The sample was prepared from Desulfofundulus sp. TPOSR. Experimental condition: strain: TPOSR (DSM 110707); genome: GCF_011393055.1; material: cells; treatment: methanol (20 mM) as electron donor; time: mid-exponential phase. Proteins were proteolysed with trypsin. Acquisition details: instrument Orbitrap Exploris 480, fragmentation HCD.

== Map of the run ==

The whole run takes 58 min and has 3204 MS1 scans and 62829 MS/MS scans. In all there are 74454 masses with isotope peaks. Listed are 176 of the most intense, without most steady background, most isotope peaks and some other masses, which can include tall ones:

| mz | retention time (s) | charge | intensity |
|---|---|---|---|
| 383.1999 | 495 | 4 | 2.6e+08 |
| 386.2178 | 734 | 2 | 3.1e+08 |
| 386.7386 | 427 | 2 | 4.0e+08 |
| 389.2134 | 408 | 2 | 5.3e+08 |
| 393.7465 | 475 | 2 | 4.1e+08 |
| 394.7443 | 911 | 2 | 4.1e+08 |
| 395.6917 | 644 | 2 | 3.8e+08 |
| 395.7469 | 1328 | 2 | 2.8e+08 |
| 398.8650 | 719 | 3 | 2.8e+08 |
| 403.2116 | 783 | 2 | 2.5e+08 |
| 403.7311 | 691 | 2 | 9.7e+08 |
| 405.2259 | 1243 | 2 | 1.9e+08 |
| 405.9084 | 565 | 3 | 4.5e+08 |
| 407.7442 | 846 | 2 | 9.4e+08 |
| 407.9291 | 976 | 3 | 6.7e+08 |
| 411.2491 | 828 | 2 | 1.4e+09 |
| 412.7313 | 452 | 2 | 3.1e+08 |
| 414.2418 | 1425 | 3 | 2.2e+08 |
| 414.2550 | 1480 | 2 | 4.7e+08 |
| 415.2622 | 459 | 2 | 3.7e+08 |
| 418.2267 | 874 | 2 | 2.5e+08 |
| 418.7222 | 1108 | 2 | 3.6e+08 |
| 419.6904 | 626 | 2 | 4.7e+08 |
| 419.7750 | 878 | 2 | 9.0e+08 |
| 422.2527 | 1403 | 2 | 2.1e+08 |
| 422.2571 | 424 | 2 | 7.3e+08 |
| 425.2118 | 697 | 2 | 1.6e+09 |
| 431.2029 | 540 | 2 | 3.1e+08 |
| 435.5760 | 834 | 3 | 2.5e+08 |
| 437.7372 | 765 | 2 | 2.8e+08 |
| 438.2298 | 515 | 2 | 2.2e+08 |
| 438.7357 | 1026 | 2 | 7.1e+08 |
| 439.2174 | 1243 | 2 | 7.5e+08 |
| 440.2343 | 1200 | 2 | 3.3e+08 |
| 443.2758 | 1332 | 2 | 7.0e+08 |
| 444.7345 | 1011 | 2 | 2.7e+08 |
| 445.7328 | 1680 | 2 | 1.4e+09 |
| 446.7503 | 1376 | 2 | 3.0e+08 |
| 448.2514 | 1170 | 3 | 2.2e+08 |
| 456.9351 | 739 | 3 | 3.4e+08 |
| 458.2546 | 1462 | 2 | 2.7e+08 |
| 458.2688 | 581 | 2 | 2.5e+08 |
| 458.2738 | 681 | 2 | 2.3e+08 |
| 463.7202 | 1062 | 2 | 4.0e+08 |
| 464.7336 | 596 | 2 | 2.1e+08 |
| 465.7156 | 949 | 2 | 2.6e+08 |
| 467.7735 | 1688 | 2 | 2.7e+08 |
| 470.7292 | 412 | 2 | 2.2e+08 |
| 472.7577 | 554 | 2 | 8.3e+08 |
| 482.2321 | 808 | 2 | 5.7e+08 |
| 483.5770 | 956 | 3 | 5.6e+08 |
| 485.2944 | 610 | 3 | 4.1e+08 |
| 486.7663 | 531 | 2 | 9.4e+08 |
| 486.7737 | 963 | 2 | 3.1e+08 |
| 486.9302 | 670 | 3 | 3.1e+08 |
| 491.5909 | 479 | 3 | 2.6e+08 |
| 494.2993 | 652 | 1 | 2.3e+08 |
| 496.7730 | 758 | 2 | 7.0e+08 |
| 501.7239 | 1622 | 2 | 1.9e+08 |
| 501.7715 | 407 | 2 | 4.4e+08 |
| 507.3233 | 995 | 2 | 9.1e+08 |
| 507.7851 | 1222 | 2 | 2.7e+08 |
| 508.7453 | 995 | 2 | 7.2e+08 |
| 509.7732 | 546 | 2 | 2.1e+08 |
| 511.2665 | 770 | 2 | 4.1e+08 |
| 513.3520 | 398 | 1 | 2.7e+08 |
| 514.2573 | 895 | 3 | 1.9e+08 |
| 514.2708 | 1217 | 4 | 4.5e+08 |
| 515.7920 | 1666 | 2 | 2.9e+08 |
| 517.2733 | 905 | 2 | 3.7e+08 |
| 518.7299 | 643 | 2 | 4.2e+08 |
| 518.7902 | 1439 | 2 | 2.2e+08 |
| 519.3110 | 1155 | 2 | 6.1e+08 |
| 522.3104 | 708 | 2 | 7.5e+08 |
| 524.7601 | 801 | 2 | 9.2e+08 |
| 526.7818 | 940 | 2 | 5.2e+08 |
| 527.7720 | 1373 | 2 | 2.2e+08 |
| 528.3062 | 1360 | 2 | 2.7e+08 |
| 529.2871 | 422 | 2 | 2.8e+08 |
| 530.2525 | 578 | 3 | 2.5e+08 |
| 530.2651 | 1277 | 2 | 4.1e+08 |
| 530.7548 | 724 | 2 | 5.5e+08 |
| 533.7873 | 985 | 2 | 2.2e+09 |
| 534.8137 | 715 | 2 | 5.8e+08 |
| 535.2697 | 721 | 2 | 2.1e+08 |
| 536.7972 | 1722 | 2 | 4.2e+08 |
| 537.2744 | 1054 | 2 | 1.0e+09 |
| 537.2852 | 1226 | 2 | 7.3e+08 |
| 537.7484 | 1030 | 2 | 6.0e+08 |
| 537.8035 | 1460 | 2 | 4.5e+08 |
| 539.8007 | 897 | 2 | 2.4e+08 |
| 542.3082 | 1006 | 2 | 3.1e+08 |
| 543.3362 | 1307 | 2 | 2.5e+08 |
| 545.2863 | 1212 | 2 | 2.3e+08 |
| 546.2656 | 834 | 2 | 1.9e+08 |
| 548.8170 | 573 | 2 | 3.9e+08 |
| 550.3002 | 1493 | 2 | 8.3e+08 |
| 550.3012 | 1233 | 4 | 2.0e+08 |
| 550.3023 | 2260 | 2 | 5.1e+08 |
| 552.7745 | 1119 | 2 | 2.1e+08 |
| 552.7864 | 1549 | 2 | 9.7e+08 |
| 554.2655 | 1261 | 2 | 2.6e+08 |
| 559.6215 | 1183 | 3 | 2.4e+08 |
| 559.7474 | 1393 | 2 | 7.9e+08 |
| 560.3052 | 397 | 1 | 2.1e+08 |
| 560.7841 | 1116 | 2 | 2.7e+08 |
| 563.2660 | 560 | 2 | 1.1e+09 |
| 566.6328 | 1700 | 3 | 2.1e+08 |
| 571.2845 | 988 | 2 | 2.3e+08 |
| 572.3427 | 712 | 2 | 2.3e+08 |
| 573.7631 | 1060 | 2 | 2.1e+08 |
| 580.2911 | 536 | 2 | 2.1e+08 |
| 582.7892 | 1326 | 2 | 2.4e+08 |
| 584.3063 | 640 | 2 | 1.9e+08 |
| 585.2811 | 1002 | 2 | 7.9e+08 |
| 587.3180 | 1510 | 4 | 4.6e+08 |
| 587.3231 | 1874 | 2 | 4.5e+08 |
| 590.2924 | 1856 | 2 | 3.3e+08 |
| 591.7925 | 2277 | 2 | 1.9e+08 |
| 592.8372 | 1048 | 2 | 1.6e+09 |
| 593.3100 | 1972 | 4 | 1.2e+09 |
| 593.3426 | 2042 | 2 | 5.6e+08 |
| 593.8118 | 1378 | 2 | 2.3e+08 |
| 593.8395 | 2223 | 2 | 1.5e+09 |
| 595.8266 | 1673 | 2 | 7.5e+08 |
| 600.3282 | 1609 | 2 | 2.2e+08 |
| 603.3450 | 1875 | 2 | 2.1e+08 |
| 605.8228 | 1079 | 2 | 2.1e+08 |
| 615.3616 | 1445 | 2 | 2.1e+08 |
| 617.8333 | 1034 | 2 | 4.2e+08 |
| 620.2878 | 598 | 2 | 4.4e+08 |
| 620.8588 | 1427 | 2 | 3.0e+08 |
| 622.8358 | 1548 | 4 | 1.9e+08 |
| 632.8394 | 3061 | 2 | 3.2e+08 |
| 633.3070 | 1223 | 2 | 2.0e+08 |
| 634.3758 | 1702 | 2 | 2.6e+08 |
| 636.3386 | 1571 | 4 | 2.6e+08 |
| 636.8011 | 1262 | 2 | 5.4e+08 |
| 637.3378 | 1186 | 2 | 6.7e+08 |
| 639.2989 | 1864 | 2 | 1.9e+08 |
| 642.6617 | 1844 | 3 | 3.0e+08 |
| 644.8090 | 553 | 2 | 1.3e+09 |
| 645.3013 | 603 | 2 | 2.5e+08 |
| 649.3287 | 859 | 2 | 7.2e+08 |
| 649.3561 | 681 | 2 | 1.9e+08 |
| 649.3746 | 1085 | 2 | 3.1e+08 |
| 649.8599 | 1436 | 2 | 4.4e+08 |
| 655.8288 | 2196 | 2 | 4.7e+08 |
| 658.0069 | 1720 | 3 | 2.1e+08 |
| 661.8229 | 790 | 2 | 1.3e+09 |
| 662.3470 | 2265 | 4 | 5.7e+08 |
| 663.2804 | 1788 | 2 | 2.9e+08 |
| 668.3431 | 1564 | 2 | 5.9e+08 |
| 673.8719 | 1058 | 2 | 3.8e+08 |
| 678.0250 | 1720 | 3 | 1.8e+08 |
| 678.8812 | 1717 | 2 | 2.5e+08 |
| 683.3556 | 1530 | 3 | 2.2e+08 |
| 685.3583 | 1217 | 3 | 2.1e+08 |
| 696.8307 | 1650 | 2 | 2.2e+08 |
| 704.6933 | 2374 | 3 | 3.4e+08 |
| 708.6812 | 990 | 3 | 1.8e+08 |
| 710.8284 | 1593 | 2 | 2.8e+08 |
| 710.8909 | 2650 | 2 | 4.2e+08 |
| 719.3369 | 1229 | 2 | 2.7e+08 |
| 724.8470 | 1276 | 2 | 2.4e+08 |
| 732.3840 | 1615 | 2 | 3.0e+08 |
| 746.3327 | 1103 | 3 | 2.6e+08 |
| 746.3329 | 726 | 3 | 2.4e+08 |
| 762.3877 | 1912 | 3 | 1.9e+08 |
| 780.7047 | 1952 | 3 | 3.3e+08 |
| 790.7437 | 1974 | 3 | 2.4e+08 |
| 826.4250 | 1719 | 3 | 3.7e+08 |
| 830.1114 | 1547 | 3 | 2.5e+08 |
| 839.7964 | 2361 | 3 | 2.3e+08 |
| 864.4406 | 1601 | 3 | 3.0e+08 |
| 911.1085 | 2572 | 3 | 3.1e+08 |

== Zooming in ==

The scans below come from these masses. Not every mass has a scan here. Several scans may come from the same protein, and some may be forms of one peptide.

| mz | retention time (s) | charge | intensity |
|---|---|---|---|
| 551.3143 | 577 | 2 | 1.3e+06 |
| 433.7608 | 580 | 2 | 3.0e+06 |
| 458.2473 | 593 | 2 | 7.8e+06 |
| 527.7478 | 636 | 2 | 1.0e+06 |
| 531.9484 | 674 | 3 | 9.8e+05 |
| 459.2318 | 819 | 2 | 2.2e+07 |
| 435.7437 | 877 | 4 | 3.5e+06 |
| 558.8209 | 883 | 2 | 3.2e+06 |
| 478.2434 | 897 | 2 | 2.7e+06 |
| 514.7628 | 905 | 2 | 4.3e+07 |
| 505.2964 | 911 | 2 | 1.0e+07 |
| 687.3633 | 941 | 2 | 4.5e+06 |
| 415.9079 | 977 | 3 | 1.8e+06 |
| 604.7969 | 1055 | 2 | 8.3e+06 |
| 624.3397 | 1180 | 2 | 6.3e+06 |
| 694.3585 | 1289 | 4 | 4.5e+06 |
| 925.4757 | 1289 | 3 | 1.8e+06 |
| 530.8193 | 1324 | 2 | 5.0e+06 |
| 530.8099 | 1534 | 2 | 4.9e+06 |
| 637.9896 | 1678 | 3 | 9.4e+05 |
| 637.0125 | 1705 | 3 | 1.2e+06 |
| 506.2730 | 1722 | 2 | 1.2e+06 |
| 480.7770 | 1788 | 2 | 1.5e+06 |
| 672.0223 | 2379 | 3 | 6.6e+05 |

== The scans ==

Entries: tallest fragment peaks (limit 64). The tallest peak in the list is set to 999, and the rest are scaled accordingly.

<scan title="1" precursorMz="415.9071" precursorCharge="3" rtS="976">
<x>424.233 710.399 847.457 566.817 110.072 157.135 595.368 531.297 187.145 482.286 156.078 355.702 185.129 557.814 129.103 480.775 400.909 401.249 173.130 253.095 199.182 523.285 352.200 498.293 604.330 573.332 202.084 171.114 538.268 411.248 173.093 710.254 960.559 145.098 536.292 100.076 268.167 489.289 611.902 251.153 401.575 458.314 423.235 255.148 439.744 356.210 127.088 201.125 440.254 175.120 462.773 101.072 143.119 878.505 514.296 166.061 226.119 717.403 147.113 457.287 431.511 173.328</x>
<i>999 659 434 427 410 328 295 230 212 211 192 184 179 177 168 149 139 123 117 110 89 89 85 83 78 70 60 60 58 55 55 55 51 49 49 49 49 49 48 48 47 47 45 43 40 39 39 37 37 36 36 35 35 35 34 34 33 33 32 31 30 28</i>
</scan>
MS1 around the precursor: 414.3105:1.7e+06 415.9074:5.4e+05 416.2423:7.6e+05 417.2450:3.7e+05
Assigned peaks: y1 +H (156.078) | y2 +V (255.148) | y3 +R (411.248) | y4 +A (482.286) | y5 +I (595.368) | y6 +D (710.399) | y6^2 (355.702) | y7 +H (847.457) | y7^2 (424.233) | y8^2 +I (480.775) | y9^2 +T (531.297) | y10^2 +A (566.817) | b2 +LA (185.129) | y10-18^2 (557.814) | b3-18 (268.167) | a2 (157.135) | internal-AT-28 (145.098) | internal-AT (173.093) | internal-IH (251.153) | internal-HD (253.095) | internal-TIH (352.200) | internal-ATIH (423.235) | imm H (110.072)
Candidate peptides:
1) LATIHDIARVH (0.90)

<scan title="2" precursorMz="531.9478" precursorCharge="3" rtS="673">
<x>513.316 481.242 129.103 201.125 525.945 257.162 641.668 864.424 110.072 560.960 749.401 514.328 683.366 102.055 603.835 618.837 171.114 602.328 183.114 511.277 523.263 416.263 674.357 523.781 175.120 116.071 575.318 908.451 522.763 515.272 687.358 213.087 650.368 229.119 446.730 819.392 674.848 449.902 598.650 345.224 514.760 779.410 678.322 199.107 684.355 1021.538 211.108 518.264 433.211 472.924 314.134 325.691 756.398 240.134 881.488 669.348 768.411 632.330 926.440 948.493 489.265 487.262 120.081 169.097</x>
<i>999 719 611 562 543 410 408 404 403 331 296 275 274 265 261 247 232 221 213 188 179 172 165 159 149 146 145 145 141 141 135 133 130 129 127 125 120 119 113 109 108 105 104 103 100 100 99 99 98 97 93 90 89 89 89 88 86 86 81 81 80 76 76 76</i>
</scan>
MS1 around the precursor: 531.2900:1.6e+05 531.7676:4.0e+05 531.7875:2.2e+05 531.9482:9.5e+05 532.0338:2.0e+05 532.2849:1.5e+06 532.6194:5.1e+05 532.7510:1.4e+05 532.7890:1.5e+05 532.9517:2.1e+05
Assigned peaks: y1 +R (175.120) | y3 +VA (345.224) | y4 +A (416.263) | y5 +P (513.316) | y5^2 (257.162) | y6 +H (650.368) | y6^2 (325.691) | y7 +E (779.410) | y8 +E (908.451) | y9 +L (1021.538) | y9^2 (511.277) | y10^2 +K (575.318) | y11^2 +S (618.837) | y12^2 +E (683.366) | b2 +EV (229.119) | b12^2 (674.848) | y12-18^2 (674.357) | b2-18 (211.108) | b6-17 (669.348) | b8-18 (926.440) | a1 (102.055) | a2 (201.125) | precursor-18^3 (525.945) | internal-PA (169.097) | internal-AV (171.114) | imm H (110.072)
Candidate peptides:
1) EVESKLEEHPAVAR (0.99)

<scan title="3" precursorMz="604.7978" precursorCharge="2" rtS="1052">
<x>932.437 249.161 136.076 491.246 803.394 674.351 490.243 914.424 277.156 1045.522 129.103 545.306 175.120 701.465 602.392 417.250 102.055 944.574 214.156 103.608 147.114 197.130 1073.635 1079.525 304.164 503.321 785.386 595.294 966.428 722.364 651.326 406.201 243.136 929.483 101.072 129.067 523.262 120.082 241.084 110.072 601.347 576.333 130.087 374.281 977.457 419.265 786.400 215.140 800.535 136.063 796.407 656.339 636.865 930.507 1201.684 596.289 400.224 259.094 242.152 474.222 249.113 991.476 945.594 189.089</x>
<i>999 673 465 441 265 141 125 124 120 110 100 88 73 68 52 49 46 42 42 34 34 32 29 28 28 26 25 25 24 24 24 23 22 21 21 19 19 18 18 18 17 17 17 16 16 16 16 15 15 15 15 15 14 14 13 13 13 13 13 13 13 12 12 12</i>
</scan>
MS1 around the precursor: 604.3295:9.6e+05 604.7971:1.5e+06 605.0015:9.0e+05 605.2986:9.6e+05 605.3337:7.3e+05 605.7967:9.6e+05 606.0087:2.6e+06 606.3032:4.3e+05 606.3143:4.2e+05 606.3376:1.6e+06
Assigned peaks: y1 +R (175.120) | y2 +E (304.164) | y3 +L (417.250) | y4 +Q (545.306) | y5 +E (674.351) | y6 +E (803.394) | y7 +E (932.437) | y8 +I (1045.522) | y8^2 (523.262) | b2 +YI (277.156) | b3 +E (406.201) | y3-17 (400.224) | y5-18 (656.339) | y6-18 (785.386) | y7-18 (914.424) | a2 (249.161) | precursor-17^2 (596.289) | internal-QL-28 (214.156) | internal-IE-28 (215.140) | internal-EE-18 (241.084) | internal-QL (242.152) | internal-IE (243.136) | internal-EE (259.094) | imm Q (101.072) | imm E (102.055) | imm Y (136.076)
Candidate peptides:
1) YIEEEQLER (0.99)

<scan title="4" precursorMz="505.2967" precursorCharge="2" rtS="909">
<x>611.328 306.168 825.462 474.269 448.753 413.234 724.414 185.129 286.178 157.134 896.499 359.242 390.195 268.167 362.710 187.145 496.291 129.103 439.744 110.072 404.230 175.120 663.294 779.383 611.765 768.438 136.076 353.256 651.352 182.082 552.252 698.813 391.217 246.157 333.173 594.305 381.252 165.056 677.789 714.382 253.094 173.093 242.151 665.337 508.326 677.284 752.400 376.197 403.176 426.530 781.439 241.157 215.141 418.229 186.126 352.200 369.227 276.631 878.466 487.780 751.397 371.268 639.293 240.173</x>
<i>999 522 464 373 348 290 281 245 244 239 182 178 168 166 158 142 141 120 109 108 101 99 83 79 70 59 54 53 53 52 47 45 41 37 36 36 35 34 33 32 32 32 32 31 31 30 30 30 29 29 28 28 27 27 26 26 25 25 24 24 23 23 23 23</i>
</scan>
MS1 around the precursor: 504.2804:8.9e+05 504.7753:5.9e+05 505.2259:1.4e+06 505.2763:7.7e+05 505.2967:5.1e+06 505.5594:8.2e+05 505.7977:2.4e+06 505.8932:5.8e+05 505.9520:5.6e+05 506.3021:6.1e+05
Against scan 1, this peptide measures about 236.12 Da lighter. Shared peaks include that scan's b2. Moved by the same mass, divided by the ion's charge: that scan's y5 to 359.242 (y3 here), y6 to 474.269 (y4 here), y7 to 611.328 (y5 here), y7^2 to 306.168 (y5^2 here), y8^2 to 362.710 (y6^2 here).
Assigned peaks: y1 +R (175.120) | y2 +A (246.157) | y3 +I (359.242) | y4 +D (474.269) | y5 +H (611.328) | y5^2 (306.168) | y6 +I (724.414) | y6^2 (362.710) | y7 +T (825.462) | y7^2 (413.234) | y8 +A (896.499) | y8^2 (448.753) | b2 +LA (185.129) | b3 +T (286.178) | b6 +IHD (651.352) | y5-17 (594.305) | y7-18^2 (404.230) | y8-18^2 (439.744) | b3-18 (268.167) | b4-18 (381.252) | a2 (157.134) | precursor-18^2 (496.291) | internal-AT (173.093) | internal-TI-28 (187.145) | internal-TI (215.141) | internal-HD (253.094) | internal-TIH (352.200) | imm H (110.072)
Candidate peptides:
1) LATIHDIAR (0.99)

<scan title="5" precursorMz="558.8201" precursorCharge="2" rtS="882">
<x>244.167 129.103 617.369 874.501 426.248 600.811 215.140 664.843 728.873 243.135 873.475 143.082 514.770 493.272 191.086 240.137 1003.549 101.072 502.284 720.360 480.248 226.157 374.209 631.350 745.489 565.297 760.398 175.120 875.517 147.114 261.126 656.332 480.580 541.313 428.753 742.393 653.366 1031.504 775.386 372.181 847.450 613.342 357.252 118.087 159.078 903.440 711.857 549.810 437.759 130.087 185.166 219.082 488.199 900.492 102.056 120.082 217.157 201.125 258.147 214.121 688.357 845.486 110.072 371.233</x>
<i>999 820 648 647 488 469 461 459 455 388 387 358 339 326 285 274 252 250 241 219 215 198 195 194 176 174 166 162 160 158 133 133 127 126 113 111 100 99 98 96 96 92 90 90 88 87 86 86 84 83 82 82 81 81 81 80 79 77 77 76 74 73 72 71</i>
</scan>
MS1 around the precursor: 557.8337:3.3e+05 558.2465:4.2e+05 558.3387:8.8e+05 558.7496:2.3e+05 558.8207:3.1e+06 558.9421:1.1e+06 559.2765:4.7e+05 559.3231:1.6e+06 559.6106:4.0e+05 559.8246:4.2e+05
Assigned peaks: y1 +K (147.114) | y2 +P (244.167) | y3 +L (357.252) | y5 +PY (617.369) | y7 +EK (874.501) | y7^2 (437.759) | y8 +E (1003.549) | y8^2 (502.284) | b2 +LE (243.135) | b3 +E (372.181) | b6 +KPY (760.398) | b7 +L (873.475) | y1-18 (129.103) | y1-17 (130.087) | y2-18 (226.157) | y7-18^2 (428.753) | y8-18^2 (493.272) | b6-18 (742.393) | a2 (215.140) | a7 (845.486) | precursor-18^2 (549.810) | internal-PYL (374.209) | imm E (102.056)
Candidate peptides:
1) LEEKPYLPK (0.99)

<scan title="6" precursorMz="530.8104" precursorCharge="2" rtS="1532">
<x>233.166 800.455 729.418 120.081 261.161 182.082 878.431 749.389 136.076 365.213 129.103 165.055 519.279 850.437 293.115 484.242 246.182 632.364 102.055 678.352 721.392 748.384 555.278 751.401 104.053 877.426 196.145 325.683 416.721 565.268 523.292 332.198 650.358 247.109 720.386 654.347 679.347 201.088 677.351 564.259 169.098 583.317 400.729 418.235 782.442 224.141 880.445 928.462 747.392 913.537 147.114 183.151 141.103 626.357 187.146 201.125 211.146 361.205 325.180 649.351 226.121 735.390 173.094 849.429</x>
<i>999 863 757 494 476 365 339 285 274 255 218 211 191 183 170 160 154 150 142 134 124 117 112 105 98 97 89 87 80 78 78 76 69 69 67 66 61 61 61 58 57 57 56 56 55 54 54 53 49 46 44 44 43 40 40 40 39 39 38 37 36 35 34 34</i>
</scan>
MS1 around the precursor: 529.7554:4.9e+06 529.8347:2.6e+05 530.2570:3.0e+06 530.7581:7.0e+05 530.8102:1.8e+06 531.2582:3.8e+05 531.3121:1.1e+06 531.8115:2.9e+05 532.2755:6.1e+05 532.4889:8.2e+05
Assigned peaks: y1 +K (147.114) | y2 +V (246.182) | y4 +GD (418.235) | y5 +T (519.279) | y6 +L (632.364) | y7 +P (729.418) | y7^2 (365.213) | y8 +A (800.455) | y8^2 (400.729) | y9 +I (913.537) | b2 +FI (261.161) | b3 +A (332.198) | y1-18 (129.103) | y8-18 (782.442) | a2 (233.166) | internal-AP-28 (141.103) | internal-AP (169.098) | internal-PL-28 (183.151) | internal-PL (211.146) | internal-PLTGD (484.242) | imm F (120.081)
Candidate peptides:
1) FIAPLTGDVK (0.99)

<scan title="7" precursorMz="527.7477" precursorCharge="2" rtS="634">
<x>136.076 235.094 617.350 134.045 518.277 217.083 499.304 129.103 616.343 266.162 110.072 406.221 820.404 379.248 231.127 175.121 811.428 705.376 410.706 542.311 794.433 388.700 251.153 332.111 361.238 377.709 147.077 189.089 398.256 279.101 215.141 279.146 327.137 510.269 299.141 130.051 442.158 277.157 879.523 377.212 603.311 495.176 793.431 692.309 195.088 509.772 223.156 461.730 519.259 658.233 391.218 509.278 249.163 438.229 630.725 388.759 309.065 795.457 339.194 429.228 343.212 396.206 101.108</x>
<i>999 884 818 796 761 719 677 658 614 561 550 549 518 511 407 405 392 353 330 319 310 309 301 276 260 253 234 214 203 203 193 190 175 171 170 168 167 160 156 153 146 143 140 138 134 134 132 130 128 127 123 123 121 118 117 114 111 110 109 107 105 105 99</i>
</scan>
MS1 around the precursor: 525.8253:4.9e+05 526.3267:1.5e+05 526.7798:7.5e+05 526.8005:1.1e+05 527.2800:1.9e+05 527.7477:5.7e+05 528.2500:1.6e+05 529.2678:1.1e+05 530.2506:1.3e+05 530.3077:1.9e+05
Assigned peaks: y1 +D (134.045) | y2 +T (235.094) | b2 +KH (266.162) | b3 +I (379.248) | b4 +Y (542.311) | b5 +Y (705.376) | b6 +D (820.404) | b6^2 (410.706) | y2-18 (217.083) | y3-18 (332.111) | y4-18 (495.176) | y5-18 (658.233) | b3-18 (361.238) | a1 (101.108) | imm H (110.072) | imm Y (136.076)
Candidate peptides:
1) KHIYYDTD (0.99)

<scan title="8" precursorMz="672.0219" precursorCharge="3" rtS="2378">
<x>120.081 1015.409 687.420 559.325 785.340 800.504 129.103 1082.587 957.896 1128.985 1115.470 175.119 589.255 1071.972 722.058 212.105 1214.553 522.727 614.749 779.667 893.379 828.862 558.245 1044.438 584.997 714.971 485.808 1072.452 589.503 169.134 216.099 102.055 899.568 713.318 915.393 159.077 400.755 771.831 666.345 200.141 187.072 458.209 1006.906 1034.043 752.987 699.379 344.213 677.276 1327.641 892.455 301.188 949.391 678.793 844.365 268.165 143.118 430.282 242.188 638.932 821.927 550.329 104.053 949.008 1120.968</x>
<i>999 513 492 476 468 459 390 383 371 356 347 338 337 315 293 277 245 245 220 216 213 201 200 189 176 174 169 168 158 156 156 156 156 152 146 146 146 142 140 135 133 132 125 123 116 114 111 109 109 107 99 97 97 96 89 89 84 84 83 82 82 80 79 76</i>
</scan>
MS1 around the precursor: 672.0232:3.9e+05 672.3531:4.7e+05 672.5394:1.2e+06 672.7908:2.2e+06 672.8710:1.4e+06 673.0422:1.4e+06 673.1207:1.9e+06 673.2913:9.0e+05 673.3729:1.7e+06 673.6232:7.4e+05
Assigned peaks: y1 +R (175.119) | y4 +ALA (430.282) | y5 +E (559.325) | y6 +K (687.420) | y6^2 (344.213) | y7 +L (800.504) | y7^2 (400.755) | y8 +V (899.568) | y9^2 +A (485.808) | y10^2 +E (550.329) | y15^2 (821.927) | b2 +NT (216.099) | b6 (713.318) | b7 +M (844.365) | b8 +A (915.393) | b8^2 (458.209) | b9 +E (1044.438) | b9^2 (522.727) | b10 +A (1115.470) | b10^2 (558.245) | b11 +V (1214.553) | b12 +L (1327.641) | precursor-17^3 (666.345) | imm E (102.055) | imm M (104.053)
Candidate peptides:
1) NTRPEDMAEAVLKEALAR (0.99)

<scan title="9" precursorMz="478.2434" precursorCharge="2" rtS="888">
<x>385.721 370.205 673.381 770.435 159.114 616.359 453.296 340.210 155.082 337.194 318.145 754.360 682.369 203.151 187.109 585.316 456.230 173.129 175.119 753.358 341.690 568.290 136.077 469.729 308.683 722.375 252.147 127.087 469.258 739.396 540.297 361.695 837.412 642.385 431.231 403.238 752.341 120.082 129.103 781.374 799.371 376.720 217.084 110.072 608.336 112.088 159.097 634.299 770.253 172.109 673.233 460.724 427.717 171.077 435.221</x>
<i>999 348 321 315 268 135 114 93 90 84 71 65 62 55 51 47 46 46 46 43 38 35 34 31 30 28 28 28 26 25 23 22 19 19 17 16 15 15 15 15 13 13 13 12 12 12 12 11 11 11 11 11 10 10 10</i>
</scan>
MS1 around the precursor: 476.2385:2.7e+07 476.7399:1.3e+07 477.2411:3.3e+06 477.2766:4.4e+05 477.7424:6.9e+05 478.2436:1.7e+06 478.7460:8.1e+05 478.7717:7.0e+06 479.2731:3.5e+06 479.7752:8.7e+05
Assigned peaks: y1 +R (175.119) | y3 +FF (469.258) | y5 +NR (739.396) | y5^2 (370.205) | y6^2 +D (427.717) | b2 +TD (217.084) | b5 +NRF (634.299) | b6 +F (781.374) | y4-17 (608.336) | y5-17 (722.375) | y5-17^2 (361.695) | y6-17 (837.412) | precursor-17^2 (469.729) | imm R-17 (112.088) | imm F (120.082)
Candidate peptides:
1) TDNRFFR (0.95)

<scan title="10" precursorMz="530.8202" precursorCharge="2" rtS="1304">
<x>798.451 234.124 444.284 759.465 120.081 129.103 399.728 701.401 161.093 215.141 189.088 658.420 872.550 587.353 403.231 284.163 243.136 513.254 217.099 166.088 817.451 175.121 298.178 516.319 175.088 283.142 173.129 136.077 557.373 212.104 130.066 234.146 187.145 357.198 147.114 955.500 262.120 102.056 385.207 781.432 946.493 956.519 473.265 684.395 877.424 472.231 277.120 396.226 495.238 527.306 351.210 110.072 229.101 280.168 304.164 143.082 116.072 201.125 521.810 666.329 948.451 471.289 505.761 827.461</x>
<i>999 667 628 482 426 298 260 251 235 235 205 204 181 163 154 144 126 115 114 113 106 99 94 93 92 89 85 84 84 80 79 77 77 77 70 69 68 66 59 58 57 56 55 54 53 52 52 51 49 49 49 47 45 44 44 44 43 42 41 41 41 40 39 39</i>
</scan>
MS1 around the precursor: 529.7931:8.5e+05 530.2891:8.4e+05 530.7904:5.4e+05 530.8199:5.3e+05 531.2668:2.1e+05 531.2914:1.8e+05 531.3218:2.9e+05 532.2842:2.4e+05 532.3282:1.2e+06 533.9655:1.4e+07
Assigned peaks: y1 +K (147.114) | y2 +S (234.146) | y4 +PI (444.284) | y5 +I (557.373) | y6 +T (658.420) | y7 +T (759.465) | y8 +L (872.550) | b2 +TS (189.088) | y1-18 (129.103) | y9-18^2 (471.289) | b3-18 (284.163) | b4-18 (385.207) | a2 (161.093) | precursor-18^2 (521.810) | internal-PIS-18 (280.168) | internal-PIS (298.178)
Candidate peptides:
1) TSLTTIPISK (0.99)

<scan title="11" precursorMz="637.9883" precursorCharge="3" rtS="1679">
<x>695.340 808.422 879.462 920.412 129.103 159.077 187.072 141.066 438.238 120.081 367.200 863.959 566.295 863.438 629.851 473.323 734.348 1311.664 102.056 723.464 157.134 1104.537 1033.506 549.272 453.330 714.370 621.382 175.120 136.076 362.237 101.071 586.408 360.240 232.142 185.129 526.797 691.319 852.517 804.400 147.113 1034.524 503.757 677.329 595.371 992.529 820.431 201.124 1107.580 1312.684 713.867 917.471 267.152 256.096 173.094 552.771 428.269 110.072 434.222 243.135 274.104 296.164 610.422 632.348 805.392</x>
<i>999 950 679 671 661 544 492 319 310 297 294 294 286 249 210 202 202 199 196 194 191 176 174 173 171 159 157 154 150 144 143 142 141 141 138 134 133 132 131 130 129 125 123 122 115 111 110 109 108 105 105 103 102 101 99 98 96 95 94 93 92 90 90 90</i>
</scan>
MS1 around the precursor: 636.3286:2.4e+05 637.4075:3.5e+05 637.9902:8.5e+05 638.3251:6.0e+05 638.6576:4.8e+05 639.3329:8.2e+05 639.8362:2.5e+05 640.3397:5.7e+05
Assigned peaks: y1 +K (147.113) | y3 +GY (367.200) | y4 +A (438.238) | y5 +Q (566.295) | y6 +E (695.340) | y7 +L (808.422) | y8 +A (879.462) | y10 +DL (1107.580) | y12 +GF (1311.664) | b2 +GE (187.072) | b3 +S (274.104) | b8 (805.392) | b9 +D (920.412) | b10 +L (1033.506) | b11 +A (1104.537) | b11^2 (552.771) | y1-18 (129.103) | y5-17 (549.272) | y6-18 (677.329) | b3-18 (256.096) | a2 (159.077) | internal-LA-28 (157.134) | internal-LA (185.129) | internal-LE (243.135) | imm Q (101.071) | imm E (102.056) | imm F (120.081) | imm Y (136.076)
Candidate peptides:
1) GESAQKGFDLALEQAGYK (0.99)

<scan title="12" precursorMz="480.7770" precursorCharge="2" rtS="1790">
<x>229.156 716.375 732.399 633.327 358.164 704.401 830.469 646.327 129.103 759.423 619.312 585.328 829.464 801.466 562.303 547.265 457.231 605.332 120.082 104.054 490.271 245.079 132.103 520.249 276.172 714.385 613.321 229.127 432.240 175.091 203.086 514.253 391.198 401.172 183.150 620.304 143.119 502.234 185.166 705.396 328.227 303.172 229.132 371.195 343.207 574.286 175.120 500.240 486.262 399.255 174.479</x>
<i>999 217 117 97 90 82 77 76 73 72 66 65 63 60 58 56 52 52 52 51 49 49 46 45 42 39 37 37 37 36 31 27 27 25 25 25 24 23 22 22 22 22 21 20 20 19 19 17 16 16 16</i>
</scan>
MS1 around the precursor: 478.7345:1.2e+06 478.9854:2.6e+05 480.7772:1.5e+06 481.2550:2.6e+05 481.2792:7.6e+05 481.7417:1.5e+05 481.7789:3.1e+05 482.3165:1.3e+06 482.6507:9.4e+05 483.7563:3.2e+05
Assigned peaks: y1 +L (132.103) | y2 +P (229.156) | y3 +V (328.227) | b2 +FK (276.172) | b3 +D (391.198) | b4 +E (520.249) | b5 +I (633.327) | b6 +V (732.399) | b7 +P (829.464) | b4-18 (502.234) | b6-18 (714.385) | a5 (605.332) | a6 (704.401) | internal-DE (245.079) | internal-DEI (358.164) | internal-DEIV (457.231) | internal-KDEI (486.262) | imm F (120.082)
Candidate peptides:
1) FKDEIVPL (0.99)

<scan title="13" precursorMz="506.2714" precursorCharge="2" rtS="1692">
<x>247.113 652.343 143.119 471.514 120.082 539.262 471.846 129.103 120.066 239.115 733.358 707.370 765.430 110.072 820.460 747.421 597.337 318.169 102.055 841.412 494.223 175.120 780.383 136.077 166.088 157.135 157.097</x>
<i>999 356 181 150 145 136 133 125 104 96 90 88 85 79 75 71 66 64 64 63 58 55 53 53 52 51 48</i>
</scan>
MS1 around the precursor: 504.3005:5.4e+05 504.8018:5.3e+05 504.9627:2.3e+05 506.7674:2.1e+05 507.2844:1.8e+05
Assigned peaks: y2 +PM (247.113) | b2 +TH (239.115) | b5 +SVN (539.262) | b6 +L (652.343) | b7 +L (765.430) | b7-18 (747.421) | imm H (110.072)
Candidate peptides:
1) THSVNLLPM (0.98)

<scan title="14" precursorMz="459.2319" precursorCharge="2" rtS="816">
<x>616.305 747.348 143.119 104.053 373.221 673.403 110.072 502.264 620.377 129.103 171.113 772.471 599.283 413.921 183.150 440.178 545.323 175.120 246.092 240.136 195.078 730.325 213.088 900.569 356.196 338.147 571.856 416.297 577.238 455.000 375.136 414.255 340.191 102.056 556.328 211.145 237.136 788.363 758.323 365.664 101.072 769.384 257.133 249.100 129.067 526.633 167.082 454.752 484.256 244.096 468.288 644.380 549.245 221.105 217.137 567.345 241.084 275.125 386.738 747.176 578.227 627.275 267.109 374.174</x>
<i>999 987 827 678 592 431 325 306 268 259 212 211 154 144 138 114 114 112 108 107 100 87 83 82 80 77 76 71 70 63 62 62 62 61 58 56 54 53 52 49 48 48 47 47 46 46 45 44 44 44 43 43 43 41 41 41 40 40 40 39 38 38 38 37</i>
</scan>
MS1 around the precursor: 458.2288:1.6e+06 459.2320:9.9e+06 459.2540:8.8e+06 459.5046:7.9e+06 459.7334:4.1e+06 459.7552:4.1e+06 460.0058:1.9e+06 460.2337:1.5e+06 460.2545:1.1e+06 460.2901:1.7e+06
Assigned peaks: y1 +R (175.120) | y3 +PT (373.221) | y4 +E (502.264) | y5 +N (616.305) | y6 +M (747.348) | y6^2 (374.174) | b2 +GL (171.113) | y3-17 (356.196) | y4-18 (484.256) | y5-17 (599.283) | y6-17 (730.325) | y6-17^2 (365.664) | a2 (143.119) | internal-NE (244.096) | internal-MN (246.092) | internal-MNE (375.136) | imm E (102.056) | imm M (104.053)
Candidate peptides:
1) GLMNEPTR (0.99)

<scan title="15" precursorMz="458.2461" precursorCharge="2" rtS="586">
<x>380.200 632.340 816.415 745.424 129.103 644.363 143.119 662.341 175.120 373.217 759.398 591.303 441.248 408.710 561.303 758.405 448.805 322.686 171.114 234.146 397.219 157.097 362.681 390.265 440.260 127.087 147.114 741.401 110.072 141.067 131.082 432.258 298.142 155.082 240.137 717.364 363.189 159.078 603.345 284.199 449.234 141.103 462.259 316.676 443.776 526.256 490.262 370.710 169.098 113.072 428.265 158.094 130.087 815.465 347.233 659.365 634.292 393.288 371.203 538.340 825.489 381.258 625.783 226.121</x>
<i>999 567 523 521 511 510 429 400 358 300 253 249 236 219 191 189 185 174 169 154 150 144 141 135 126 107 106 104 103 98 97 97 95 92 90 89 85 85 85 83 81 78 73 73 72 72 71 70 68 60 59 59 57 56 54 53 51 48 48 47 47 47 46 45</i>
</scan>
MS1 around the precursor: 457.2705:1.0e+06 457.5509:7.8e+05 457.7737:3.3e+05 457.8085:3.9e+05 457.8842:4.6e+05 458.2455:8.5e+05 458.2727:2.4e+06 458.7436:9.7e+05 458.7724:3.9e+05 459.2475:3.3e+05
Assigned peaks: y1 +K (147.114) | y2 +S (234.146) | y3 +E (363.189) | y4 +V (462.259) | y5 +E (591.303) | y6 +A (662.341) | y7 +P (759.398) | y7^2 (380.200) | y8 +G (816.415) | y8^2 (408.710) | b2 +VG (157.097) | y1-17 (130.087) | a2 (129.103) | internal-GPA (226.121) | internal-PAE (298.142) | internal-PAEVE (526.256)
Candidate peptides:
1) VGPAEVESK (0.99)

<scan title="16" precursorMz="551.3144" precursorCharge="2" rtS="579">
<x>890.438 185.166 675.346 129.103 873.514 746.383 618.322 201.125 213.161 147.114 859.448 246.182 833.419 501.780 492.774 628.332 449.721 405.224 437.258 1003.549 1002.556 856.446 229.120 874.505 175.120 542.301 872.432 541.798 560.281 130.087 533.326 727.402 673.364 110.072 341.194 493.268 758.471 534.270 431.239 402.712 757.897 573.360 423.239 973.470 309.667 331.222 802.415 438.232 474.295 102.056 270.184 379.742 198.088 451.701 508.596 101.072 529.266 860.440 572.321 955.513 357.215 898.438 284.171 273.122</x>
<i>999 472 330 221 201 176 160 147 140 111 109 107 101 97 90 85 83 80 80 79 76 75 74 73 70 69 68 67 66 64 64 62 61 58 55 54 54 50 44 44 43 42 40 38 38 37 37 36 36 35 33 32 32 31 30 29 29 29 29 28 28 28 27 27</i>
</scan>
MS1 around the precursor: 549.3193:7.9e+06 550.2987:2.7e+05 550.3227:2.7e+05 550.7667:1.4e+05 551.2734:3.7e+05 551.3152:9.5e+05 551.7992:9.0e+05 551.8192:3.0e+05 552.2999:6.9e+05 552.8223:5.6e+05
Assigned peaks: y1 +K (147.114) | y2 +V (246.182) | y4 +VE (474.295) | y5 +V (573.360) | y7^2 +GK (379.742) | y8 +D (873.514) | y8^2 (437.258) | y9 +E (1002.556) | y9^2 (501.780) | b2 +VE (229.120) | b5 +DGK (529.266) | b6 +V (628.332) | b7 +V (727.402) | b8 +E (856.446) | b9 +V (955.513) | y1-18 (129.103) | y1-17 (130.087) | y3-18 (357.215) | y9-18^2 (492.774) | y9-17^2 (493.268) | a2 (201.125) | imm E (102.056)
Candidate peptides:
1) VEDGKVVEVK (0.99)

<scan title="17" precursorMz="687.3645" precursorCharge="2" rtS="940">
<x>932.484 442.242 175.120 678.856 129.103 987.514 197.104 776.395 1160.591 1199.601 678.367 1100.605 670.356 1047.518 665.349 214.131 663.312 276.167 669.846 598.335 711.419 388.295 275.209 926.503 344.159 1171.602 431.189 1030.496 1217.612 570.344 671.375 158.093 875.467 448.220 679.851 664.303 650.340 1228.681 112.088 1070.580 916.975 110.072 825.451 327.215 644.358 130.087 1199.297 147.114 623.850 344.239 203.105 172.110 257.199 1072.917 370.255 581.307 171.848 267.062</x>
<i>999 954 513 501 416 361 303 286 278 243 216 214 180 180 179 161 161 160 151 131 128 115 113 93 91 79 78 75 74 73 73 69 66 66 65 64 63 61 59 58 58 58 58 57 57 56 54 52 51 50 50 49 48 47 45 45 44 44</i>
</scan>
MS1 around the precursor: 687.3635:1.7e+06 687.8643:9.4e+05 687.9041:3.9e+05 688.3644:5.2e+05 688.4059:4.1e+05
Assigned peaks: y1 +R (175.120) | y4 +SGE (448.220) | y6 +NT (663.312) | y7 +I (776.395) | y8 +V (875.467) | y9 +G (932.484) | y10 +D (1047.518) | y11 +L (1160.591) | b2 +GR (214.131) | b3 +L (327.215) | b4 +D (442.242) | b6 +GV (598.335) | b7 +I (711.419) | b8 +N (825.451) | b9 +T (926.503) | b11 +SG (1070.580) | b12 +E (1199.601) | y1-17 (158.093) | y3-17 (344.159) | y4-17 (431.189) | y10-17 (1030.496) | y12-17^2 (650.340) | b2-17 (197.104) | b6-17 (581.307) | a6 (570.344) | precursor-18^2 (678.367) | precursor-17^2 (678.856) | imm R-17 (112.088)
Candidate peptides:
1) GRLDGVINTSGER (0.99)

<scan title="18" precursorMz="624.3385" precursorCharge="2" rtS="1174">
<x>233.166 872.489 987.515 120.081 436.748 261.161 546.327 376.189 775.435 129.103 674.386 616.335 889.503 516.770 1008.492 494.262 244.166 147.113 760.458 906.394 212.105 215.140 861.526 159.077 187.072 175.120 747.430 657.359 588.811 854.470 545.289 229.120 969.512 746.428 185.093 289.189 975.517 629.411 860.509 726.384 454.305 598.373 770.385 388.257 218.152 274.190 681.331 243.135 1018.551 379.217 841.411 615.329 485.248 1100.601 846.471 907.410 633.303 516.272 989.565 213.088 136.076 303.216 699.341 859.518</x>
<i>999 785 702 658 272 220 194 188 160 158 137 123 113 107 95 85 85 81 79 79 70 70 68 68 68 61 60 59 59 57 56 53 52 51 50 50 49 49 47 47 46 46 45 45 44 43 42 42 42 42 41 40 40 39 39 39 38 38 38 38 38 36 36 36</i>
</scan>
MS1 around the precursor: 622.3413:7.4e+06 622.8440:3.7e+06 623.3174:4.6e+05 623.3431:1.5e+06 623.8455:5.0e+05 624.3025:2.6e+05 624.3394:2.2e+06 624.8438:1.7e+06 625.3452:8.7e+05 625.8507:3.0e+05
Assigned peaks: y1 +K (147.113) | y2 +A (218.152) | y3 +A (289.189) | y4 +V (388.257) | y6 +GT (546.327) | y7 +Q (674.386) | y8 +T (775.435) | y9 +P (872.489) | y9^2 (436.748) | y10 +D (987.515) | y10^2 (494.262) | y11 +I (1100.601) | b2 +FI (261.161) | b3 +D (376.189) | y1-18 (129.103) | y7-17 (657.359) | y8-18^2 (379.217) | y9-18 (854.470) | y10-18 (969.512) | a2 (233.166) | precursor-18^2 (615.329) | internal-GT (159.077) | internal-DP-28 (185.093) | internal-DP (213.088) | internal-ID (229.120) | imm F (120.081)
Candidate peptides:
1) FIDPTQGTVAAK (0.99)

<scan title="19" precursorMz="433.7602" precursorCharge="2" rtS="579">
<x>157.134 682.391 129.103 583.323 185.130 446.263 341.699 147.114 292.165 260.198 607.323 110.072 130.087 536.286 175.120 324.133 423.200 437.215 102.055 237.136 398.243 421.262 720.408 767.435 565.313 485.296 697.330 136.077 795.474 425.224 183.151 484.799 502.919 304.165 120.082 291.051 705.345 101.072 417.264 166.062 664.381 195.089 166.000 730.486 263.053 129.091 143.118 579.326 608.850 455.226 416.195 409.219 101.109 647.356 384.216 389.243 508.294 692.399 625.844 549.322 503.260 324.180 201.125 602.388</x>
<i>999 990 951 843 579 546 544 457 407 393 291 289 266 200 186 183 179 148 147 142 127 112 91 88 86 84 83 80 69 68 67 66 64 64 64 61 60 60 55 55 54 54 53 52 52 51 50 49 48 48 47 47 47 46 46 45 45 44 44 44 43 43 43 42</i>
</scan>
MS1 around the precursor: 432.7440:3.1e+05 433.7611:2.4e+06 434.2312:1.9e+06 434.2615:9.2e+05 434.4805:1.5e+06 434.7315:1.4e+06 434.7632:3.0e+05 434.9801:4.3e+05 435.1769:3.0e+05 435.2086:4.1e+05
Assigned peaks: y1 +K (147.114) | y2 +L (260.198) | y3 +E (389.243) | y4 +G (446.263) | y5 +H (583.323) | y5^2 (292.165) | y6 +V (682.391) | y6^2 (341.699) | y7 +I (795.474) | y7^2 (398.243) | b2 +AI (185.130) | b4 +VH (421.262) | b6 +GE (607.323) | b6^2 (304.165) | b7 +L (720.408) | y1-18 (129.103) | y1-17 (130.087) | y5-18 (565.313) | y6-18 (664.381) | a2 (157.134) | a6 (579.326) | internal-HG (195.089) | internal-VH (237.136) | internal-HGE (324.133) | internal-VHGE (423.200) | internal-HGEL (437.215) | imm K (101.109) | imm E (102.055) | imm H (110.072)
Candidate peptides:
1) AIVHGELK (0.99)

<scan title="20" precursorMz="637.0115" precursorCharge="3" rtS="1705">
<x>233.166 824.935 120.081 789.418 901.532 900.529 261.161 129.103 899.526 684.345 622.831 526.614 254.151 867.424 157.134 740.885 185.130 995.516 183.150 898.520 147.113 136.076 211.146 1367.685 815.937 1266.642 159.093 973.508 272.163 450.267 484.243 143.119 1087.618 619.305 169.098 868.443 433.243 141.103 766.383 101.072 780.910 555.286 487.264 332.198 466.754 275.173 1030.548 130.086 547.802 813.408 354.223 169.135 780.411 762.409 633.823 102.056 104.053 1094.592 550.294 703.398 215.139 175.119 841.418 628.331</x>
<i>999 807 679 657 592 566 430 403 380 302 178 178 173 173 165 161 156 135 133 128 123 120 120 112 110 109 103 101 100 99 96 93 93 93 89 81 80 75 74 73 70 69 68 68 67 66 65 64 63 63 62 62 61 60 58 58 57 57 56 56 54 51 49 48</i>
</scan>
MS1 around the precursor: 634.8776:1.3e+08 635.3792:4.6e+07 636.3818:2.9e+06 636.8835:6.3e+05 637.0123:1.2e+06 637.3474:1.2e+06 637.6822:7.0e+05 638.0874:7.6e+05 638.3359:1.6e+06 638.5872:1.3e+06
Against scan 6, this peptide measures about 848.41 Da heavier. The peaks in common include scan 6's b2, b3 and y1. Shifted by that mass, divided by the ion's charge: scan 6's y2 to 1094.592 (y10 here), y4 to 1266.642 (y12 here), y5 to 1367.685 (y13 here), y7^2 to 789.418 (y15^2 here), y8^2 to 824.935 (y16^2 here).
Assigned peaks: y1 +K (147.113) | y2 +Q (275.173) | y4 +SA (433.243) | y6 +GE (619.305) | y7 +F (766.383) | y8 +T (867.424) | y9 +K (995.516) | y10 +V (1094.592) | y10^2 (547.802) | y12 +GD (1266.642) | y12^2 (633.823) | y13 +T (1367.685) | y13^2 (684.345) | y14^2 +L (740.885) | y15^2 +P (789.418) | y15^3 (526.614) | y16^2 +A (824.935) | y16^3 (550.294) | b2 +FI (261.161) | b3 +A (332.198) | y1-18 (129.103) | y1-17 (130.086) | y15-18^2 (780.411) | y15-17^2 (780.910) | y16-18^2 (815.937) | a2 (233.166) | internal-AP-28 (141.103) | internal-IA-28 (157.134) | internal-AP (169.098) | internal-PL-28 (183.150) | internal-IA (185.130) | internal-PL (211.146) | internal-LT (215.139) | internal-LTG-18 (254.151) | internal-LTG (272.163) | internal-PLTGD (484.243) | imm Q (101.072) | imm E (102.056) | imm F (120.081)
Candidate peptides:
1) FIAPLTGDVKTFGESAQK (0.99)

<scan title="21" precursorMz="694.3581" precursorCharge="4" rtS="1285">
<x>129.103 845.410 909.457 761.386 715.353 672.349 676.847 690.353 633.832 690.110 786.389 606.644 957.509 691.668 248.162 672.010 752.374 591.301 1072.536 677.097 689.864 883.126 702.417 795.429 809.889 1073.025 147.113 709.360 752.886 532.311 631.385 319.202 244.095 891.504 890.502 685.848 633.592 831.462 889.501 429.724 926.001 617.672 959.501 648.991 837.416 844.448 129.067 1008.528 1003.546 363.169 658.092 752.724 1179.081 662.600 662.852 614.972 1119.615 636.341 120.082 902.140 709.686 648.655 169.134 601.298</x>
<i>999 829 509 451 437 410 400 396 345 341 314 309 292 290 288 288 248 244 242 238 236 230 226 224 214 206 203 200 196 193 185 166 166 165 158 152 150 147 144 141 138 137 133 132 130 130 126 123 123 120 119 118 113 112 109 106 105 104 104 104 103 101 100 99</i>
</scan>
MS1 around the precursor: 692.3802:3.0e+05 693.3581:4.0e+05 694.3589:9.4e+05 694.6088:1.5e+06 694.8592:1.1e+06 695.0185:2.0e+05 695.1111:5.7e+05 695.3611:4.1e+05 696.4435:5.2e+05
Assigned peaks: y1 +K (147.113) | y2 +T (248.162) | y3 +A (319.202) | y5 +NV (532.311) | y6 +V (631.385) | y7 +A (702.417) | y8 +E (831.462) | y10 +AT (1003.546) | y14^2 (752.374) | y15^2 +D (809.889) | y16^2 +A (845.410) | y17^2 +K (909.457) | y17^3 (606.644) | y19^3 +PV (672.010) | y21^3 +IE (752.724) | y22^3 +K (795.429) | y23^3 +F (844.448) | b2 +AG (129.067) | b3 +D (244.095) | b7 (761.386) | b8^2 +P (429.724) | b9 +V (957.509) | b12^2 +KAD (636.341) | b16^3 (591.301) | b17^3 +A (614.972) | b18^3 +T (648.655) | b19^3 +E (691.668) | b20^2 +A (1072.536) | b20^3 (715.353) | b22^2 +VN (1179.081) | b22^3 (786.389) | y1-18 (129.103) | y13-18^2 (685.848) | precursor-18^4 (689.864) | precursor-17^4 (690.110) | imm F (120.082) | b18^3 13C (648.991) | y19^3 13C (672.349)
Candidate peptides:
1) AGDFKIEPVKADDRNDATEAVNVATK (0.99)

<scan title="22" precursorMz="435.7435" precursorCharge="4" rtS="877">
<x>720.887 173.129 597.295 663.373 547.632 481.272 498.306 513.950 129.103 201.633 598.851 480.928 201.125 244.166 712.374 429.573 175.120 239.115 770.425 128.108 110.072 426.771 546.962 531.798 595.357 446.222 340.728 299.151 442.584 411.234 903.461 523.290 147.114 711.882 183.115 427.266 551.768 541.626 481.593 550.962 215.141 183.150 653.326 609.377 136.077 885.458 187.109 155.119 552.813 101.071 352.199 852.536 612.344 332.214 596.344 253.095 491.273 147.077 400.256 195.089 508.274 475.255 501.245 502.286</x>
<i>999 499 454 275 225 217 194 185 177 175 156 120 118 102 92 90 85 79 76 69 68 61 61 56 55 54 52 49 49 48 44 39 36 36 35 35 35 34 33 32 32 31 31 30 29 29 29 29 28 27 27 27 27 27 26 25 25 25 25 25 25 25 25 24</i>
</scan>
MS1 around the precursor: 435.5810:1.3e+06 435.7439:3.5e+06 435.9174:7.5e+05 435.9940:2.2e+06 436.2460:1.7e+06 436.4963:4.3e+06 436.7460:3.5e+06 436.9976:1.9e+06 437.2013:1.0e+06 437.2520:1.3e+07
Assigned peaks: y1 +R (175.120) | y9^2 (598.851) | y10^2 +E (663.373) | y10^3 (442.584) | y11^2 +D (720.887) | y11^3 (480.928) | y12^2 +V (770.425) | y12^3 (513.950) | y13^3 +T (547.632) | b2 +VT (201.125) | y11-18^2 (711.882) | y11-17^2 (712.374) | b2-18 (183.115) | a2 (173.129) | imm Y (136.077)
Candidate peptides:
1) VTVDEGKRKEYIFR (0.90)

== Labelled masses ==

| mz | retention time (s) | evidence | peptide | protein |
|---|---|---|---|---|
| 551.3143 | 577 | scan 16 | VEDGKVVEVK | Anaerobic selenocysteine-containing dehydrogenase (A0A1M6E7A2) |
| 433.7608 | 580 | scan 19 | AIVHGELK | Acetoin utilization deacetylase AcuC (A0A1M6BMN4) |
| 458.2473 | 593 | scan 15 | VGPAEVESK | acetate--CoA ligase (A0A1M6IEE4) |
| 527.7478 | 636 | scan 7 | KHIYYDTD | Acetoin utilization deacetylase AcuC (A0A1M6BMN4) |
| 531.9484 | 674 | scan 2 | EVESKLEEHPAVAR | acetate--CoA ligase (A0A1M6IEE4) |
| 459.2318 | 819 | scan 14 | GLMNEPTR | CxxC-x17-CxxC domain-containing protein (A0A1M6BB84) |
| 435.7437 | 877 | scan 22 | VTVDEGKRKEYIFR | Amino acid/amide ABC transporter substrate-binding protein, HAAT family (A0A1M6DJ32) |
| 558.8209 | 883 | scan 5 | LEEKPYLPK | Anaerobic selenocysteine-containing dehydrogenase (A0A1M6E7A2) |
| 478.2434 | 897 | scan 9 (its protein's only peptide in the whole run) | TDNRFFR | trpC (rests on one peptide) |
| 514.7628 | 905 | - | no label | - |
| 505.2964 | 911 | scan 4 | LATIHDIAR | Acetoin utilization deacetylase AcuC (A0A1M6BMN4) |
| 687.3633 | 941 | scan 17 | GRLDGVINTSGER | acetate--CoA ligase (A0A1M6IEE4) |
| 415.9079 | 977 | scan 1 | LATIHDIARVH | Acetoin utilization deacetylase AcuC (A0A1M6BMN4) |
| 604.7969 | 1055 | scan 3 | YIEEEQLER | Acetoin utilization deacetylase AcuC (A0A1M6BMN4) |
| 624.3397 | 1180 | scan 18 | FIDPTQGTVAAK | Amino acid/amide ABC transporter substrate-binding protein, HAAT family (A0A1M6DJ32) |
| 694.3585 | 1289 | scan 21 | AGDFKIEPVKADDRNDATEAVNVATK | Amino acid/amide ABC transporter substrate-binding protein, HAAT family (A0A1M6DJ32) |
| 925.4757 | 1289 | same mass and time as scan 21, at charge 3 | AGDFKIEPVKADDRNDATEAVNVATK | Amino acid/amide ABC transporter substrate-binding protein, HAAT family (A0A1M6DJ32) |
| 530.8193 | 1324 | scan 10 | TSLTTIPISK | Amino acid/amide ABC transporter substrate-binding protein, HAAT family (A0A1M6DJ32) |
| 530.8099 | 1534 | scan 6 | FIAPLTGDVK | Amino acid/amide ABC transporter substrate-binding protein, HAAT family (A0A1M6DJ32) |
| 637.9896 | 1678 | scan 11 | GESAQKGFDLALEQAGYK | Amino acid/amide ABC transporter substrate-binding protein, HAAT family (A0A1M6DJ32) |
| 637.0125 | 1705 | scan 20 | FIAPLTGDVKTFGESAQK | Amino acid/amide ABC transporter substrate-binding protein, HAAT family (A0A1M6DJ32) |
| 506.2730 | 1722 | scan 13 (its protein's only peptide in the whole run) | THSVNLLPM | tRNA threonylcarbamoyladenosine biosynthesis protein TsaB (A0A1M6JM51) (rests on one peptide) |
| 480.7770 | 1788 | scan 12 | FKDEIVPL | Acetyl-CoA acetyltransferase (A0A1M6GSN5) |
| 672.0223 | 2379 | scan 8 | NTRPEDMAEAVLKEALAR | Acetyl-CoA acetyltransferase (A0A1M6GSN5) |

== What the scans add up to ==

- Scans 1, 3, 4, 7 and 19: 5 peptides of Acetoin utilization deacetylase AcuC (SAMN02745219_00449, A0A1M6BMN4, Desulfofundulus thermosubterraneus). These scans cover residues 54-64, 91-98 and 350-366 of its 456 residues.
- Scans 2, 15 and 17: 3 peptides of acetate--CoA ligase (SAMN02745219_02301, A0A1M6IEE4, Desulfofundulus thermosubterraneus). These scans cover residues 449-479 of its 560 residues.
- Scans 5 and 16: 2 peptides of Anaerobic selenocysteine-containing dehydrogenase (SAMN02745219_01130, A0A1M6E7A2, Desulfofundulus thermosubterraneus). These scans cover residues 24-33 and 398-406 of its 715 residues.
- Scans 6, 10, 11, 18, 20, 21 and 22: 7 peptides of Amino acid/amide ABC transporter substrate-binding protein, HAAT family (SAMN02745219_00937, A0A1M6DJ32, Desulfofundulus thermosubterraneus). These scans cover residues 44-99, 114-123, 142-155 and 158-169 of its 389 residues.
- Scans 8 and 12: 2 peptides of Acetyl-CoA acetyltransferase (SAMN02745219_01817, A0A1M6GSN5, Desulfofundulus thermosubterraneus). These scans cover residues 24-41 and 186-193 of its 391 residues.